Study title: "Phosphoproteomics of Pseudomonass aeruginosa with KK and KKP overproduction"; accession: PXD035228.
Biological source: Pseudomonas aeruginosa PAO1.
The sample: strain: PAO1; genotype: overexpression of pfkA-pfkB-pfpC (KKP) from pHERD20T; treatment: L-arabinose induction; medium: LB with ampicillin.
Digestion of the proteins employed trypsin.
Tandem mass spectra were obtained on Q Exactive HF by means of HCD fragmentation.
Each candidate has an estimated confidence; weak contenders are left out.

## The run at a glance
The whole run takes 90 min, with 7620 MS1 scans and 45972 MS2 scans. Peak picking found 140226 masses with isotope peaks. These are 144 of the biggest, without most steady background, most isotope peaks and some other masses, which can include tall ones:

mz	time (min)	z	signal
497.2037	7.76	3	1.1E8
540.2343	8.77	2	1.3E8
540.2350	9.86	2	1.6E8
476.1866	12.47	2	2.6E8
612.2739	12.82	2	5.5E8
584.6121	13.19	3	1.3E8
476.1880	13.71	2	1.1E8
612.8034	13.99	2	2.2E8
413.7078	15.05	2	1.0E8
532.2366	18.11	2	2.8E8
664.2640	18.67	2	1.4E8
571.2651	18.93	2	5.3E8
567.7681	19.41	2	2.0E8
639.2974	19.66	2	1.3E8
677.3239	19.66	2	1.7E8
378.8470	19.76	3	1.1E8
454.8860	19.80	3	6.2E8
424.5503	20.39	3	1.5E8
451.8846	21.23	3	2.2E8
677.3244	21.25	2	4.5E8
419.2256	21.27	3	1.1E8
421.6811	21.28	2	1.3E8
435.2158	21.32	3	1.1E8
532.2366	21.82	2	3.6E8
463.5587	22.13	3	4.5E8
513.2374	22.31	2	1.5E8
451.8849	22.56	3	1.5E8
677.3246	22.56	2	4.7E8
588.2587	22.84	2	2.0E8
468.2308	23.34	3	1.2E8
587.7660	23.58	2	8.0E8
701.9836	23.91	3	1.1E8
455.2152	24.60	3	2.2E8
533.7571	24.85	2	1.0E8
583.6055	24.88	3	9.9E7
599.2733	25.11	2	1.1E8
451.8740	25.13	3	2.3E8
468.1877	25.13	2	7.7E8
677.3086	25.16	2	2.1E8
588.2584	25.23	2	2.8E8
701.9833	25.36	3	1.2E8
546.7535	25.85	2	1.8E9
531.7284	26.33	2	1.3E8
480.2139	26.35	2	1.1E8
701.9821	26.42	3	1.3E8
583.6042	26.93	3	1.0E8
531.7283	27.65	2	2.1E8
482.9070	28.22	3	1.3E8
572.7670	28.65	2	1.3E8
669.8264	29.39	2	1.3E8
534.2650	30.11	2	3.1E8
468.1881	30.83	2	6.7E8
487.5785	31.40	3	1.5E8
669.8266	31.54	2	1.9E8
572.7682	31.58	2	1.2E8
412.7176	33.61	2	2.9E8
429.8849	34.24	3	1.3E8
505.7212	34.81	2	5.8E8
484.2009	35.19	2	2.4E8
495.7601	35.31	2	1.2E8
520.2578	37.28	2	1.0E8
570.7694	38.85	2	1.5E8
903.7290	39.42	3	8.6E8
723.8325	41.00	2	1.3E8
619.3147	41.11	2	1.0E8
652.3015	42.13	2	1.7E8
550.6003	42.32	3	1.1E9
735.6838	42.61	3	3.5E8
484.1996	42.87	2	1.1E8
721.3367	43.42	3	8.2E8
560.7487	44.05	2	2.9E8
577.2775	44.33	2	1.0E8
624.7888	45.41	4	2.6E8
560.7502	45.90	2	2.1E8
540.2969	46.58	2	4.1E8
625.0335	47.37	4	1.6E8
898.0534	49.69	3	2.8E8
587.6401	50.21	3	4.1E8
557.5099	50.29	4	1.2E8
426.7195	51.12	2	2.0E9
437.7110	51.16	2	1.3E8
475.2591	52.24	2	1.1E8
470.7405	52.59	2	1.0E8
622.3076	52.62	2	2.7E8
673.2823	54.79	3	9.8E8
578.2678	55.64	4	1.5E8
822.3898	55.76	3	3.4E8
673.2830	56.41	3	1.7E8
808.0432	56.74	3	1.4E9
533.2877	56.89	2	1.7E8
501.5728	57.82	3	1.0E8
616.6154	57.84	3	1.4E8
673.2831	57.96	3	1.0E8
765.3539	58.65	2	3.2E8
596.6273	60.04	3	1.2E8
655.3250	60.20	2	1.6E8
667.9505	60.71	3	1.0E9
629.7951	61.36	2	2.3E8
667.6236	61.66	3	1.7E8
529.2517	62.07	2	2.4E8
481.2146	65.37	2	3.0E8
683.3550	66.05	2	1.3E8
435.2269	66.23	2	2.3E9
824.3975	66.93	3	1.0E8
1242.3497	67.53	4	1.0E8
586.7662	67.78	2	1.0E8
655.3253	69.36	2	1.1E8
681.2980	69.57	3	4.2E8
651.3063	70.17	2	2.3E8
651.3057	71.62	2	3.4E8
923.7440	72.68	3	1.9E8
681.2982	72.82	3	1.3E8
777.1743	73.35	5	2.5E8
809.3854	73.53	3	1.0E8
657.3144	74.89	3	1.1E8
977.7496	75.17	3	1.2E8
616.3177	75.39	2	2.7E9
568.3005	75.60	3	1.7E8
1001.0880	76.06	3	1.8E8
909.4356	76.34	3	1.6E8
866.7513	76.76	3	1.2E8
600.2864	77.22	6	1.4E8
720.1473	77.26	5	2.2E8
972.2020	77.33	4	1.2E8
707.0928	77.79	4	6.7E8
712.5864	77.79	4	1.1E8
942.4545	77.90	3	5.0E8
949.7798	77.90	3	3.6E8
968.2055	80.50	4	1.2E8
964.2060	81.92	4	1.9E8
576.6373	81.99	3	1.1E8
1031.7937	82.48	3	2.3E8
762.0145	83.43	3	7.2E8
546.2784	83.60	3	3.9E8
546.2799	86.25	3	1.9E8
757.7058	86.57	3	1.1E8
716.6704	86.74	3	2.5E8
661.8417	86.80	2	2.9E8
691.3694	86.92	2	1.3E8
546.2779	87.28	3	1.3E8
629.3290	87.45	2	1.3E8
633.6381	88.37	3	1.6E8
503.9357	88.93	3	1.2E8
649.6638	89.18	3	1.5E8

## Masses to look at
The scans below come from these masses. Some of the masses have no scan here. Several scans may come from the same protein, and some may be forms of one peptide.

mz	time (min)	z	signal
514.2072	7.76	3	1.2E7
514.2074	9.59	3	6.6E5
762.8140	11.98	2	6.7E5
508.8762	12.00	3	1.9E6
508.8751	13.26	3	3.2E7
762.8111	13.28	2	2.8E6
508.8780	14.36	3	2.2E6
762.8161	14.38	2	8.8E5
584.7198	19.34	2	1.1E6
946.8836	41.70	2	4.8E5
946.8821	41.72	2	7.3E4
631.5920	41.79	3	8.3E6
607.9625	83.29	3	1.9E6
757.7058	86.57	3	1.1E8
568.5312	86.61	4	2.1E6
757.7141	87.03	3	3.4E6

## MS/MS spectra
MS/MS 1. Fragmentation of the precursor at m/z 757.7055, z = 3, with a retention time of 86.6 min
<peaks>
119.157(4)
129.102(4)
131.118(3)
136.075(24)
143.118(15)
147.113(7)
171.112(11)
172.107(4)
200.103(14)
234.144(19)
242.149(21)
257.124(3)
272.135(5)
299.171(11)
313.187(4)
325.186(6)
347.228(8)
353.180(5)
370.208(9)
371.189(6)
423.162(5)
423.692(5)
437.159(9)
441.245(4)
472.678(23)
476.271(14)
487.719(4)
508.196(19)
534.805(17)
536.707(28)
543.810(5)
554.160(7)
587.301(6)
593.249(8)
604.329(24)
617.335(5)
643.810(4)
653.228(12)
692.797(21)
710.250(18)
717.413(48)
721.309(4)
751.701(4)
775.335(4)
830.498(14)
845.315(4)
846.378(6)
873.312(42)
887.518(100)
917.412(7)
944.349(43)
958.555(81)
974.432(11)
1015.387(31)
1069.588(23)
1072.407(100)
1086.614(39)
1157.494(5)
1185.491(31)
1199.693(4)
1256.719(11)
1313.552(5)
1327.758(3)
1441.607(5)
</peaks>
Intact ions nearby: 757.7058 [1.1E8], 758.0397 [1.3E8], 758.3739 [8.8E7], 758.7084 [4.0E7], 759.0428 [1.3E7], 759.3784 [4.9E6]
Ions assigned:
y1 +K 147.11
y2 +S 234.14
y3 +L 347.23
y4 +E 476.27
y5 +Q 604.33
y6 +L 717.41
y7 +I 830.50
y8 +G 887.52
y9 +A 958.56
y10 +Q 1086.61
y10²⁺ 543.81
y11 +L 1199.69
y12 +G 1256.72
y13 +A 1327.76
b2 +RD 272.14
b4 +S(+79.97)D 554.16
b5 +V 653.23
b6 +G 710.25
b7 +Y 873.31
b7²⁺ 437.16
b8 +A 944.35
b8²⁺ 472.68
b9 +A 1015.39
b9²⁺ 508.20
b10 +G 1072.41
b10²⁺ 536.71
b11 +L 1185.49
b11²⁺ 593.25
b12 +Q 1313.55
b13²⁺ +A 692.80
b14 +G 1441.61
b14²⁺ 721.31
y1-H2O 129.10
y5-NH3 587.30
y10-NH3 1069.59
y10-H2O²⁺ 534.81
b7-H3PO4 775.34
b8-H3PO4 846.38
b8-H3PO4²⁺ 423.69
b9-H3PO4 917.41
b10-H3PO4 974.43
b10-H3PO4²⁺ 487.72
b13-H3PO4²⁺ 643.81
a7 845.32
a11 1157.49
p-H2O³⁺ 751.70
int(GL-CO) 143.12
int(GL) 171.11
int(QA-CO) 172.11
int(QA) 200.10
int(LQ) 242.15
int(QAG) 257.12
int(GLQ) 299.17
int(LQA) 313.19
int(LQE-H2O) 353.18
int(AGLQ) 370.21
int(LQE) 371.19
immonium Y 136.08
Proposed peptide: RDS(+79.97)DVGYAAGLQAGILQELSK (confidence 99%)

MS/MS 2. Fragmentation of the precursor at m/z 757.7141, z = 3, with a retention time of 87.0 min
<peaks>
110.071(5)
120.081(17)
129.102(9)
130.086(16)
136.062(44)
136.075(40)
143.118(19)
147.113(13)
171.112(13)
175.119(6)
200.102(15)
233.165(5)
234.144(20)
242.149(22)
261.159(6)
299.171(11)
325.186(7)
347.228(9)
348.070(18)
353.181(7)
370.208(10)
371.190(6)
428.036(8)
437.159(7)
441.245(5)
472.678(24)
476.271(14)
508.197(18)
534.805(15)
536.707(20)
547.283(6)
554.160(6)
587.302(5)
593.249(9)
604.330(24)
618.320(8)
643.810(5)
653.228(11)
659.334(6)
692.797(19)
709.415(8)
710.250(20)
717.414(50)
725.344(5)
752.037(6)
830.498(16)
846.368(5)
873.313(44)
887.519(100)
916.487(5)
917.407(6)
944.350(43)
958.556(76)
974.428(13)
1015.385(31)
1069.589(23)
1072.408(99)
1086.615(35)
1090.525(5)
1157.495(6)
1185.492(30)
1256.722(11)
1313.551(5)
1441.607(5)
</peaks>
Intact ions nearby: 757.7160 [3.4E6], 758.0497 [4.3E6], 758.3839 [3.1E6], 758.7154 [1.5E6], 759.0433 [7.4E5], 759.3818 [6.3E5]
Same precursor as scan 1 and at about the same time. The peaks in common include scan 1's y4, y5, y6, y7, y8, y9, y10 and y12.
Ions assigned:
y1 +K 147.11
y2 +S 234.14
y3 +L 347.23
y4 +E 476.27
y5 +Q 604.33
y6 +L 717.41
y7 +I 830.50
y8 +G 887.52
y9 +A 958.56
y10 +Q 1086.62
y12 +GL 1256.72
b4 554.16
b5 +V 653.23
b6 +G 710.25
b7 +Y 873.31
b7²⁺ 437.16
b8 +A 944.35
b8²⁺ 472.68
b9 +A 1015.39
b9²⁺ 508.20
b10 +G 1072.41
b10²⁺ 536.71
b11 +L 1185.49
b11²⁺ 593.25
b12 +Q 1313.55
b13²⁺ +A 692.80
b14 +G 1441.61
y1-H2O 129.10
y1-NH3 130.09
y5-NH3 587.30
y10-NH3 1069.59
y10-H2O²⁺ 534.81
b8-H3PO4 846.37
b9-H3PO4 917.41
b10-H3PO4 974.43
b13-H3PO4²⁺ 643.81
a11 1157.50
int(GL-CO) 143.12
int(GL) 171.11
int(QA) 200.10
int(LQ) 242.15
int(GLQ) 299.17
int(LQE-H2O) 353.18
int(AGLQ) 370.21
int(LQE) 371.19
immonium Y 136.08
Proposed peptide: RDS(+79.97)DVGYAAGLQAGILQELSK (confidence 90%)

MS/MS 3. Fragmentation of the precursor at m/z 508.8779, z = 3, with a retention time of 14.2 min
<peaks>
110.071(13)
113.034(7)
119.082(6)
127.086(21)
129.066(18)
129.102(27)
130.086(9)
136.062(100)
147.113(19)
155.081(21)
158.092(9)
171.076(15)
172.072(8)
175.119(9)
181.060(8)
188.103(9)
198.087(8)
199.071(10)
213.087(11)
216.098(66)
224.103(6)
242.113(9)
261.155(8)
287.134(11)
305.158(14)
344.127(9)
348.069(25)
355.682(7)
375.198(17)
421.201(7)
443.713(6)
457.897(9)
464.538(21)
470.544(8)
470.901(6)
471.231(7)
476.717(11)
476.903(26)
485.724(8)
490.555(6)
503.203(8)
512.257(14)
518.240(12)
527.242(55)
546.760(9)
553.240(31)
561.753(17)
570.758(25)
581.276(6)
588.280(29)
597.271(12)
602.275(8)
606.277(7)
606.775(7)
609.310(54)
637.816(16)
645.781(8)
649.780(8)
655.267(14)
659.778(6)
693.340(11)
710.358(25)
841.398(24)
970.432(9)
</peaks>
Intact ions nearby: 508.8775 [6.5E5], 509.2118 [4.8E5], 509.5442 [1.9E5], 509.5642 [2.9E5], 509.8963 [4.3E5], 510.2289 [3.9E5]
Ions assigned:
y1 +K 147.11
y2 +N 261.16
y4 +GG 375.20
y4²⁺ 188.10
y5 +H 512.26
y6 +P 609.31
y6²⁺ 305.16
y7 +T 710.36
y7²⁺ 355.68
y8 +M 841.40
y8²⁺ 421.20
y9 +E 970.43
y9²⁺ 485.72
y12²⁺ +AST(+79.97) 655.27
b2 +TN 216.10
b3 +A 287.13
y1-H2O 129.10
y1-NH3 130.09
y9-H2O²⁺ 476.72
y10-H3PO4²⁺ 527.24
y11-H3PO4²⁺ 570.76
y12-H3PO4²⁺ 606.28
b2-H2O 198.09
b2-NH3 199.07
p-NH3³⁺ 503.20
int(GN) 172.07
immonium H 110.07
y12-H3PO4²⁺+i 606.78
Proposed peptide: TNAST(+79.97)EMTPHGGNK (confidence 75%); TNAS(+79.97)TEMTPHGGNK (confidence 25%)

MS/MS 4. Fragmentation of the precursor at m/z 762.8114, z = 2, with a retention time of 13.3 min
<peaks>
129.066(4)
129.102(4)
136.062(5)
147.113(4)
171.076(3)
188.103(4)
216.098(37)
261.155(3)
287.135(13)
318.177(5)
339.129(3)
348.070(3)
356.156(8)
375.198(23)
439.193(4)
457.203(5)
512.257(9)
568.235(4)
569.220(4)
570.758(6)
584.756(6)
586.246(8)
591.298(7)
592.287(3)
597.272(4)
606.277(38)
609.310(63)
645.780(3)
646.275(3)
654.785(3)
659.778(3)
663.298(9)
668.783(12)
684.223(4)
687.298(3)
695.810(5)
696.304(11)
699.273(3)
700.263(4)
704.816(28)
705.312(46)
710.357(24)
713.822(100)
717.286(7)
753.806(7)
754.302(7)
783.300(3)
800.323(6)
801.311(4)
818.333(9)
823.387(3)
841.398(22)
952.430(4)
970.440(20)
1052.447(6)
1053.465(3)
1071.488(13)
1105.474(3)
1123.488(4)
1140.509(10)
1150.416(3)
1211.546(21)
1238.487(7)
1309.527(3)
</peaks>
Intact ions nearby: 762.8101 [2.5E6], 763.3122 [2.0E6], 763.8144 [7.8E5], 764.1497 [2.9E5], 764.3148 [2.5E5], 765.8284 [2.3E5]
Ions assigned:
y1 +K 147.11
y2 +N 261.16
y3 +G 318.18
y4 +G 375.20
y5 +H 512.26
y6 +P 609.31
y7 +T 710.36
y8 +M 841.40
y9 +E 970.44
y10 +T 1071.49
y11 +S(+79.97) 1238.49
y12 +A 1309.53
b2 +TN 216.10
b3 +A 287.14
b6 +S(+79.97)TE 684.22
b10 1150.42
y1-H2O 129.10
y6-NH3 592.29
y8-H2O 823.39
y9-H2O 952.43
y11-H3PO4 1140.51
y11-H3PO4²⁺ 570.76
y12-H3PO4 1211.55
y12-H3PO4²⁺ 606.28
y13-H3PO4²⁺ 663.30
b4-H3PO4 356.16
b5-H3PO4 457.20
b6-H3PO4 586.25
b7-H3PO4 717.29
b8-H3PO4 818.33
b10-H3PO4 1052.45
a2 188.10
p-H3PO4²⁺ 713.82
p-H2O²⁺ 753.81
p-NH3²⁺ 754.30
Proposed peptide: TNAS(+79.97)TEMTPHGGNK (confidence 98%)

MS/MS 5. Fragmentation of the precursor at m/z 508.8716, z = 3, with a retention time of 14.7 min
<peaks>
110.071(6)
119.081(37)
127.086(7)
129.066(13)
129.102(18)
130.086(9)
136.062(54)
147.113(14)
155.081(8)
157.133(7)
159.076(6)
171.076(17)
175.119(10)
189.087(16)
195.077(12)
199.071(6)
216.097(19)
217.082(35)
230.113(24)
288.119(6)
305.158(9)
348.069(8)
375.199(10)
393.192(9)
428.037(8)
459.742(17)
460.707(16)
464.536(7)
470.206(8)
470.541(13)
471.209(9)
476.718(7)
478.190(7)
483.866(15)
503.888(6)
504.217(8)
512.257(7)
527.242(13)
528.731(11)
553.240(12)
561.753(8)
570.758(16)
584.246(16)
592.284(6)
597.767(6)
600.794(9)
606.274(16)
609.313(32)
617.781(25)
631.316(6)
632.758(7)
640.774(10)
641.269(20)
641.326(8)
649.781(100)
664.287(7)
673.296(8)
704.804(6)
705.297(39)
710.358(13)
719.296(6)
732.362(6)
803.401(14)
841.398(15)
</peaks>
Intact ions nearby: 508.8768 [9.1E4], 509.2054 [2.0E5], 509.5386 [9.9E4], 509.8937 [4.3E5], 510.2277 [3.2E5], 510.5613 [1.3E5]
The same neutral mass as scan 4, in a different charge state. A modification may sit on another residue here, which would move the fragments between the two sites. The peaks in common include that scan's b2, y1, y4, y5, y6, y7 and y8.
Ions assigned:
y1 +K 147.11
y4 +GGN 375.20
y5 +H 512.26
y6 +P 609.31
y6²⁺ 305.16
y7 +T 710.36
y8 +M 841.40
b2 +TN 216.10
y1-H2O 129.10
y1-NH3 130.09
y6-NH3 592.28
y9-H2O²⁺ 476.72
y10-H3PO4²⁺ 527.24
y11-H3PO4²⁺ 570.76
y12-H3PO4²⁺ 606.27
b2-NH3 199.07
b13-H3PO4²⁺ 640.77
immonium H 110.07
Proposed peptide: TNAST(+79.97)EMTPHGGNK (confidence 75%); TNAS(+79.97)TEMTPHGGNK (confidence 15%)

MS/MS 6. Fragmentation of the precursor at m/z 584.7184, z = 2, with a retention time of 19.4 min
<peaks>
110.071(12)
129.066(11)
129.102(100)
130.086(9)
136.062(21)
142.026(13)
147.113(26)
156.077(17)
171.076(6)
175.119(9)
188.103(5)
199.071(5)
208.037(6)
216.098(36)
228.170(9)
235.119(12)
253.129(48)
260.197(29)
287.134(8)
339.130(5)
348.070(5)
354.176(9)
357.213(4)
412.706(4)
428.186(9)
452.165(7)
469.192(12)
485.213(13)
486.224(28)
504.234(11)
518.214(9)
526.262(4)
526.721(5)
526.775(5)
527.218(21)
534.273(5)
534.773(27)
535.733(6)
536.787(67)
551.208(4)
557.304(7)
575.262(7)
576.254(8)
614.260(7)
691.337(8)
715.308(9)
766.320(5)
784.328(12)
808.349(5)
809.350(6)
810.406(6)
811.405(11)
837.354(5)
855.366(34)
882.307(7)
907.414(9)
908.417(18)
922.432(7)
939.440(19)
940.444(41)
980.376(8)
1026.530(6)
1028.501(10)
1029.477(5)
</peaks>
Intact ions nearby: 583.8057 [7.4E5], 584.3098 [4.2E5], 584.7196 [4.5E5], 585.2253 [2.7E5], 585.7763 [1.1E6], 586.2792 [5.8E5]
Compared with scan 4, the neutral mass is about 356.19 Da lighter. Recurring here: scan 4's b2 and b3. Shifted by that mass: that scan's y5 to 156.08 (y1 here), y6 to 253.13 (y2 here), y7 to 354.18 (y3 here), y8 to 485.21 (y4 here), y9 to 614.26 (y5 here).
Ions assigned:
y1 +H 156.08
y2 +P 253.13
y3 +T 354.18
y4 +M 485.21
y5 +E 614.26
y6 +T 715.31
y7 +S(+79.97) 882.31
b2 +TN 216.10
b3 +A 287.13
y2-H2O 235.12
y7-H3PO4 784.33
y8-H3PO4 855.37
y8-H3PO4²⁺ 428.19
b2-NH3 199.07
a2 188.10
p-H3PO4²⁺ 535.73
immonium H 110.07
Proposed peptide: TNAS(+79.97)TEMTPH (confidence 95%)

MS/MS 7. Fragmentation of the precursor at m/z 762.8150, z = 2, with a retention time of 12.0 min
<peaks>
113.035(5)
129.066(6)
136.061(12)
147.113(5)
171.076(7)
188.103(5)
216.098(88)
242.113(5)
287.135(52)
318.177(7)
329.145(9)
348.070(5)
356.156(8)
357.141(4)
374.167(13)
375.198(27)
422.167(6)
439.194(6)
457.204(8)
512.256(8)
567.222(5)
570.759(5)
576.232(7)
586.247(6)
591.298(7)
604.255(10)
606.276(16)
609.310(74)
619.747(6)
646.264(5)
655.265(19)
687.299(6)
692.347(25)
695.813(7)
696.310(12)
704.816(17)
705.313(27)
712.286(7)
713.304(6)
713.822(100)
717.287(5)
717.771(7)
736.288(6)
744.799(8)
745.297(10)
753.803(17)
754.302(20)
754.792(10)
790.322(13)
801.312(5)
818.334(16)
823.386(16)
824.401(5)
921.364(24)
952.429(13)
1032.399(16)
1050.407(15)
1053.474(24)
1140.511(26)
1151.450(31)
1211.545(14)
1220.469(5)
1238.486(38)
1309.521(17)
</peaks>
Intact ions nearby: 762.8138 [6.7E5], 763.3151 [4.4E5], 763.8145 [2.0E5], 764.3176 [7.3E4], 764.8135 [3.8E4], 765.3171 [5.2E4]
The same precursor as scan 4. A modification may sit on another residue here, which would move the fragments between the two sites. Shared peaks include that scan's b3, y1, y3, y4, y5, y6, y11 and y12.
Ions assigned:
y1 +K 147.11
y3 +GN 318.18
y4 +G 375.20
y5 +H 512.26
y6 +P 609.31
y7 +T(+79.97) 790.32
y8 +M 921.36
y9 +E 1050.41
y10 +T 1151.45
y10²⁺ 576.23
y11 +S 1238.49
y11²⁺ 619.75
y12 +A 1309.52
y12²⁺ 655.27
y13²⁺ +N 712.29
b2 +TN 216.10
b3 +A 287.14
b4 +S 374.17
b6 +TE 604.26
y7-H3PO4 692.35
y8-H3PO4 823.39
y9-H3PO4 952.43
y9-H2O 1032.40
y10-H3PO4 1053.47
y10-H2O²⁺ 567.22
y11-H3PO4 1140.51
y11-H2O 1220.47
y11-H3PO4²⁺ 570.76
y12-H3PO4 1211.55
y12-H3PO4²⁺ 606.28
y12-H2O²⁺ 646.26
b4-H2O 356.16
b4-NH3 357.14
b5-H2O 457.20
b6-H2O 586.25
b7-H2O 717.29
b8-H3PO4 818.33
a2 188.10
p-H3PO4²⁺ 713.82
p-H2O²⁺ 753.80
p-NH3²⁺ 754.30
Proposed peptide: TNASTEMT(+79.97)PHGGNK (confidence 99%)

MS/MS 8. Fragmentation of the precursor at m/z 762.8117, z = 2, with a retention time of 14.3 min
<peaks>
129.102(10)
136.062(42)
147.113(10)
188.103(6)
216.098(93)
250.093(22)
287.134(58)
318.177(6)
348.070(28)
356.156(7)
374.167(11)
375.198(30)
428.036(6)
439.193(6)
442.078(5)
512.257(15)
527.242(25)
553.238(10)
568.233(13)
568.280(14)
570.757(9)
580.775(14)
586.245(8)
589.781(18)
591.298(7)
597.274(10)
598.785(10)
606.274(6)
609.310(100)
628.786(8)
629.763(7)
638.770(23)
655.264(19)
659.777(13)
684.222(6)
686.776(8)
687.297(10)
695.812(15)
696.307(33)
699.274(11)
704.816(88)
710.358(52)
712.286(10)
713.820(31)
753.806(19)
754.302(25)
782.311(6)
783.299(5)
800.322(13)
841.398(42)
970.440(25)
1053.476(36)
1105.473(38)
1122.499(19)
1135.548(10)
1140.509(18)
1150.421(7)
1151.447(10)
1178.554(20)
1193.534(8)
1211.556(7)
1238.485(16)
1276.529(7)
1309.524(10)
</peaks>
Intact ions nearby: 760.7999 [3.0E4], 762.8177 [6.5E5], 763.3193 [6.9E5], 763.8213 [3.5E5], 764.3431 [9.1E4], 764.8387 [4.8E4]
The same precursor as scan 4. A modification may sit on another residue here, which would move the fragments between the two sites. Shared peaks include that scan's y4, y5, y6, y7, y8, y9, y11 and y12.
Ions assigned:
y1 +K 147.11
y3 +GN 318.18
y4 +G 375.20
y5 +H 512.26
y6 +P 609.31
y7 +T 710.36
y8 +M 841.40
y9 +E 970.44
y10 +T(+79.97) 1151.45
y11 +S 1238.49
y12 +A 1309.52
y12²⁺ 655.26
y13²⁺ +N 712.29
b2 +TN 216.10
b3 +A 287.13
b4 +S 374.17
b6 +T(+79.97)E 684.22
b10 1150.42
y1-H2O 129.10
y10-H3PO4 1053.48
y10-H3PO4²⁺ 527.24
y11-H3PO4 1140.51
y11-H3PO4²⁺ 570.76
y12-H3PO4 1211.56
y12-H3PO4²⁺ 606.27
b4-H2O 356.16
b6-H3PO4 586.25
a2 188.10
p-H3PO4²⁺ 713.82
p-H2O²⁺ 753.81
p-NH3²⁺ 754.30
Proposed peptide: TNAST(+79.97)EMTPHGGNK (confidence 99%)

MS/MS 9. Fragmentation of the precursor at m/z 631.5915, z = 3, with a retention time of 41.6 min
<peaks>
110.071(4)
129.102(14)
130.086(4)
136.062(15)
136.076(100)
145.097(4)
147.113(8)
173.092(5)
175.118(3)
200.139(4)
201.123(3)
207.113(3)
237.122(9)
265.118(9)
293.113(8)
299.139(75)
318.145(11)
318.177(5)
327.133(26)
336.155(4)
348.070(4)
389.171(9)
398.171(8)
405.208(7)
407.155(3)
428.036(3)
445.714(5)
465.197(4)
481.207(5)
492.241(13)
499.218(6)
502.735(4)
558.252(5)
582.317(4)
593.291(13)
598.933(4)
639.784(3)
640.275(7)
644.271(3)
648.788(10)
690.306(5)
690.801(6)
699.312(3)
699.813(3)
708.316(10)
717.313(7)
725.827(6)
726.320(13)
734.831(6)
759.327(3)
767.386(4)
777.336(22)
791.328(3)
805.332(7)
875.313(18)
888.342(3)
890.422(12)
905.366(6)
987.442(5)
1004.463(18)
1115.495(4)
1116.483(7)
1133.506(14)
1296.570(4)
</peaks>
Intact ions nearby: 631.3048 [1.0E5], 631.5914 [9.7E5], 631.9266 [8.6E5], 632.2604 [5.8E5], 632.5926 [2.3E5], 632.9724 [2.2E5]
Ions assigned:
y1 +K 147.11
y3 +GN 318.18
y4 +S 405.21
y5 +S 492.24
y6 +T 593.29
y7 +D 708.32
y8 +S(+79.97) 875.31
b2 +YY 327.13
b3 +A 398.17
b4 +T 499.22
b6 +YE 791.33
b7 +N 905.37
y1-H2O 129.10
y1-NH3 130.09
y7-H2O 690.31
y8-H3PO4 777.34
y8-H3PO4²⁺ 389.17
y9-H3PO4 890.42
y9-H3PO4²⁺ 445.71
y10-H3PO4 1004.46
y10-H3PO4²⁺ 502.74
y11-H3PO4 1133.51
y12-H3PO4 1296.57
y12-H3PO4²⁺ 648.79
y13-H3PO4²⁺ 699.31
y14-H3PO4²⁺ 734.83
b4-H2O 481.21
b5-H2O 644.27
b7-NH3 888.34
a2 299.14
p-H3PO4³⁺ 598.93
int(AT-CO) 145.10
int(AT) 173.09
int(TY-CO) 237.12
int(TY) 265.12
int(YE) 293.11
int(YAT-H2O) 318.15
int(YAT) 336.16
int(YEN) 407.16
int(ATYE) 465.20
immonium Y 136.08
y13-H3PO4²⁺+i 699.81
Proposed peptide: YYATYENIS(+79.97)DTSSGNK (confidence 99%)

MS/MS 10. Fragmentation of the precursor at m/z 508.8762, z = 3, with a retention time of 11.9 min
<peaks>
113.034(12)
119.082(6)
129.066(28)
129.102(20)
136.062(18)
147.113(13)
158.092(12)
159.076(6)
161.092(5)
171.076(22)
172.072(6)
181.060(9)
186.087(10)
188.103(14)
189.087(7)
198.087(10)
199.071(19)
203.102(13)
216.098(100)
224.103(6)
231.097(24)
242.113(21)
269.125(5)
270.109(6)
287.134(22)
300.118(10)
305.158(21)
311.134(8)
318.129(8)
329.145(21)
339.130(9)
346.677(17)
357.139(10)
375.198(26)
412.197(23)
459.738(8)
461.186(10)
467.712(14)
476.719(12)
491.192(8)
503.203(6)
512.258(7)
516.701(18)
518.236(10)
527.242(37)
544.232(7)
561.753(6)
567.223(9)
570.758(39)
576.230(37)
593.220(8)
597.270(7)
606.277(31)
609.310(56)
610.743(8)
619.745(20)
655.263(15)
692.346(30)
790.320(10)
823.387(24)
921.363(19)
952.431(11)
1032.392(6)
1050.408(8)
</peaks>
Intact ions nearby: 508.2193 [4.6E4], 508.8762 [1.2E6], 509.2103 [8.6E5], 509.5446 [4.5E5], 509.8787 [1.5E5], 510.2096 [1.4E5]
The same neutral mass as scan 4, in a different charge state. A modification may sit on another residue here, which would move the fragments between the two sites. Shared peaks include scan 4's b2, b3, y1, y4, y5 and y6.
Ions assigned:
y1 +K 147.11
y4 +GGN 375.20
y4²⁺ 188.10
y5 +H 512.26
y6 +P 609.31
y6²⁺ 305.16
y7 +T(+79.97) 790.32
y8 +M 921.36
y8²⁺ 461.19
y9 +E 1050.41
y10²⁺ +T 576.23
y11²⁺ +S 619.75
y12²⁺ +A 655.26
b2 +TN 216.10
b3 +A 287.13
y1-H2O 129.10
y7-H3PO4 692.35
y7-H3PO4²⁺ 346.68
y8-H3PO4 823.39
y8-H3PO4²⁺ 412.20
y9-H3PO4 952.43
y9-H2O 1032.39
y9-H3PO4²⁺ 476.72
y9-H2O²⁺ 516.70
y10-H3PO4²⁺ 527.24
y10-H2O²⁺ 567.22
y11-H3PO4²⁺ 570.76
y11-H2O²⁺ 610.74
y12-H3PO4²⁺ 606.28
b2-H2O 198.09
b2-NH3 199.07
b3-H2O 269.13
b3-NH3 270.11
b4-NH3 357.14
p-NH3³⁺ 503.20
int(NA-CO) 158.09
int(AS) 159.08
int(ST-CO) 161.09
int(ST-H2O) 171.08
int(GN) 172.07
int(NA) 186.09
int(ST) 189.09
int(TE-CO) 203.10
int(TE) 231.10
int(STE-H2O) 300.12
int(STE) 318.13
Proposed peptide: TNASTEMT(+79.97)PHGGNK (confidence 99%)

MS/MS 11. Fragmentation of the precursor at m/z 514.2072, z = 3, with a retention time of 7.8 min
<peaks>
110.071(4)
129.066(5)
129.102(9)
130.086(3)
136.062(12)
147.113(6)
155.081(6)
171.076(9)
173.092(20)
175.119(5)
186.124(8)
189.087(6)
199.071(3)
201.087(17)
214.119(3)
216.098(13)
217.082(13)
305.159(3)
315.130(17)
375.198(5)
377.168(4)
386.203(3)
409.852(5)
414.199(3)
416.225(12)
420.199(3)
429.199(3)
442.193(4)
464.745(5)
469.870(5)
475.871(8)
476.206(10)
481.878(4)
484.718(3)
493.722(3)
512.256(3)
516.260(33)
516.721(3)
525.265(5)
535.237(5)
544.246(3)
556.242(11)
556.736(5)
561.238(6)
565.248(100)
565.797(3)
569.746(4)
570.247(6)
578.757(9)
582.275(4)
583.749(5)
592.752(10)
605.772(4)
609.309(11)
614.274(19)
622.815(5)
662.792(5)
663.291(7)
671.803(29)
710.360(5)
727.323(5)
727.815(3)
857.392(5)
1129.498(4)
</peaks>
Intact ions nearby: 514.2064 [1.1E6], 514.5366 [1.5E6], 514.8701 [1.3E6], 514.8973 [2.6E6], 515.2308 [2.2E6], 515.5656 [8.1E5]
Relative to scan 7, this peptide measures about 15.98 Da heavier. Shared peaks include that scan's b2, y1, y4, y5 and y6.
Ions assigned:
y1 +K 147.11
y4 +GGN 375.20
y5 +H 512.26
y6 +P 609.31
y6²⁺ 305.16
y7 +T 710.36
y8 +M(+15.99) 857.39
y8²⁺ 429.20
y9²⁺ +E 493.72
y10²⁺ +T 544.25
b2 +TN 216.10
y1-H2O 129.10
y1-NH3 130.09
y8-H2O²⁺ 420.20
y9-H2O²⁺ 484.72
y10-H2O²⁺ 535.24
y11-H3PO4²⁺ 578.76
y12-H3PO4²⁺ 614.27
b2-NH3 199.07
immonium H 110.07
Proposed peptide: TNAS(+79.97)TEM(+15.99)TPHGGNK (confidence 75%); TNAST(+79.97)EM(+15.99)TPHGGNK (confidence 20%)

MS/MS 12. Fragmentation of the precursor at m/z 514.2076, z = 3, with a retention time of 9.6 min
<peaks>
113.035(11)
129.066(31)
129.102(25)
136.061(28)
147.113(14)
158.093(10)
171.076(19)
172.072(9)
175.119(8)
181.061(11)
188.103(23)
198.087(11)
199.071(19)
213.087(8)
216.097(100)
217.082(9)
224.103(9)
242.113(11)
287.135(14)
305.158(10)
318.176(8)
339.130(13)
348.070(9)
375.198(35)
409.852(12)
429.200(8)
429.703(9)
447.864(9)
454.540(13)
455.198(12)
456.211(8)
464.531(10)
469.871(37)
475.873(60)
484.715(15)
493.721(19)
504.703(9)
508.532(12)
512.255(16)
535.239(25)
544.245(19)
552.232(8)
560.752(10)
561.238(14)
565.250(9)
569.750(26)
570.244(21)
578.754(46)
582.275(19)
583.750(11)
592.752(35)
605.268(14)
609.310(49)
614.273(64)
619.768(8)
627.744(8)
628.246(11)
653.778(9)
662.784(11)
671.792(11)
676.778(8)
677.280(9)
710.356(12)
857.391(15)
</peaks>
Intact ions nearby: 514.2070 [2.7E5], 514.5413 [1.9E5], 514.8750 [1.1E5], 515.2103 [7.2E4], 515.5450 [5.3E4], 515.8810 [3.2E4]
Compared with scan 7, the neutral mass is about 15.99 Da heavier. Recurring here: scan 7's b2, b3, y1, y3, y4, y5 and y6. Shifted by that mass, divided by the ion's charge: that scan's y11²⁺ to 627.74.
Ions assigned:
y1 +K 147.11
y3 +GN 318.18
y4 +G 375.20
y4²⁺ 188.10
y5 +H 512.26
y6 +P 609.31
y6²⁺ 305.16
y7 +T 710.36
y8 +M(+15.99) 857.39
y8²⁺ 429.20
y9²⁺ +E 493.72
y10²⁺ +T 544.25
y11²⁺ +S(+79.97) 627.74
b2 +TN 216.10
b3 +A 287.14
y1-H2O 129.10
y9-H2O²⁺ 484.72
y10-H2O²⁺ 535.24
y11-H3PO4²⁺ 578.75
y12-H3PO4²⁺ 614.27
b2-H2O 198.09
b2-NH3 199.07
p-NH3³⁺ 508.53
int(GN) 172.07
y8²⁺+i 429.70
y11²⁺+i 628.25
Proposed peptide: TNAS(+79.97)TEM(+15.99)TPHGGNK (confidence 60%); TNAST(+79.97)EM(+15.99)TPHGGNK (confidence 35%)

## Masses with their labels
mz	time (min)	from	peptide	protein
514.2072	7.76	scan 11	TNAS(+79.97)TEM(+15.99)TPHGGNK (site uncertain)	oprH
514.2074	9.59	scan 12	TNAS(+79.97)TEM(+15.99)TPHGGNK (site uncertain)	oprH
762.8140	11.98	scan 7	TNASTEMT(+79.97)PHGGNK	oprH
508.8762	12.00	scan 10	TNASTEMT(+79.97)PHGGNK	oprH
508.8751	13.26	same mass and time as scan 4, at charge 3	TNAS(+79.97)TEMTPHGGNK	oprH
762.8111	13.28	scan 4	TNAS(+79.97)TEMTPHGGNK	oprH
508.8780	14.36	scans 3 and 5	TNAST(+79.97)EMTPHGGNK (site uncertain)	oprH
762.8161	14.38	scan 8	TNAST(+79.97)EMTPHGGNK	oprH
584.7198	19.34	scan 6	TNAS(+79.97)TEMTPH	oprH
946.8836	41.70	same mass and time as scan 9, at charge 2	YYATYENIS(+79.97)DTSSGNK	oprH
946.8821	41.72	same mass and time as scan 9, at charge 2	YYATYENIS(+79.97)DTSSGNK	oprH
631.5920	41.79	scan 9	YYATYENIS(+79.97)DTSSGNK	oprH
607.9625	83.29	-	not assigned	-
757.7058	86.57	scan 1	RDS(+79.97)DVGYAAGLQAGILQELSK	oprH
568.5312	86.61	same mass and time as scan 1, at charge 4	RDS(+79.97)DVGYAAGLQAGILQELSK	oprH
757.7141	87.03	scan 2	RDS(+79.97)DVGYAAGLQAGILQELSK	oprH

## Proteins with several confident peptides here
- Scans 1, 2, 3, 4, 5, 6, 7, 8, 9, 10, 11 and 12: 4 peptides of PhoP/Q and low Mg2+ inducible outer membrane protein H1 (oprH, G3XD11). These scans cover residues 76-91, 134-154 and 167-180 of its 200 residues.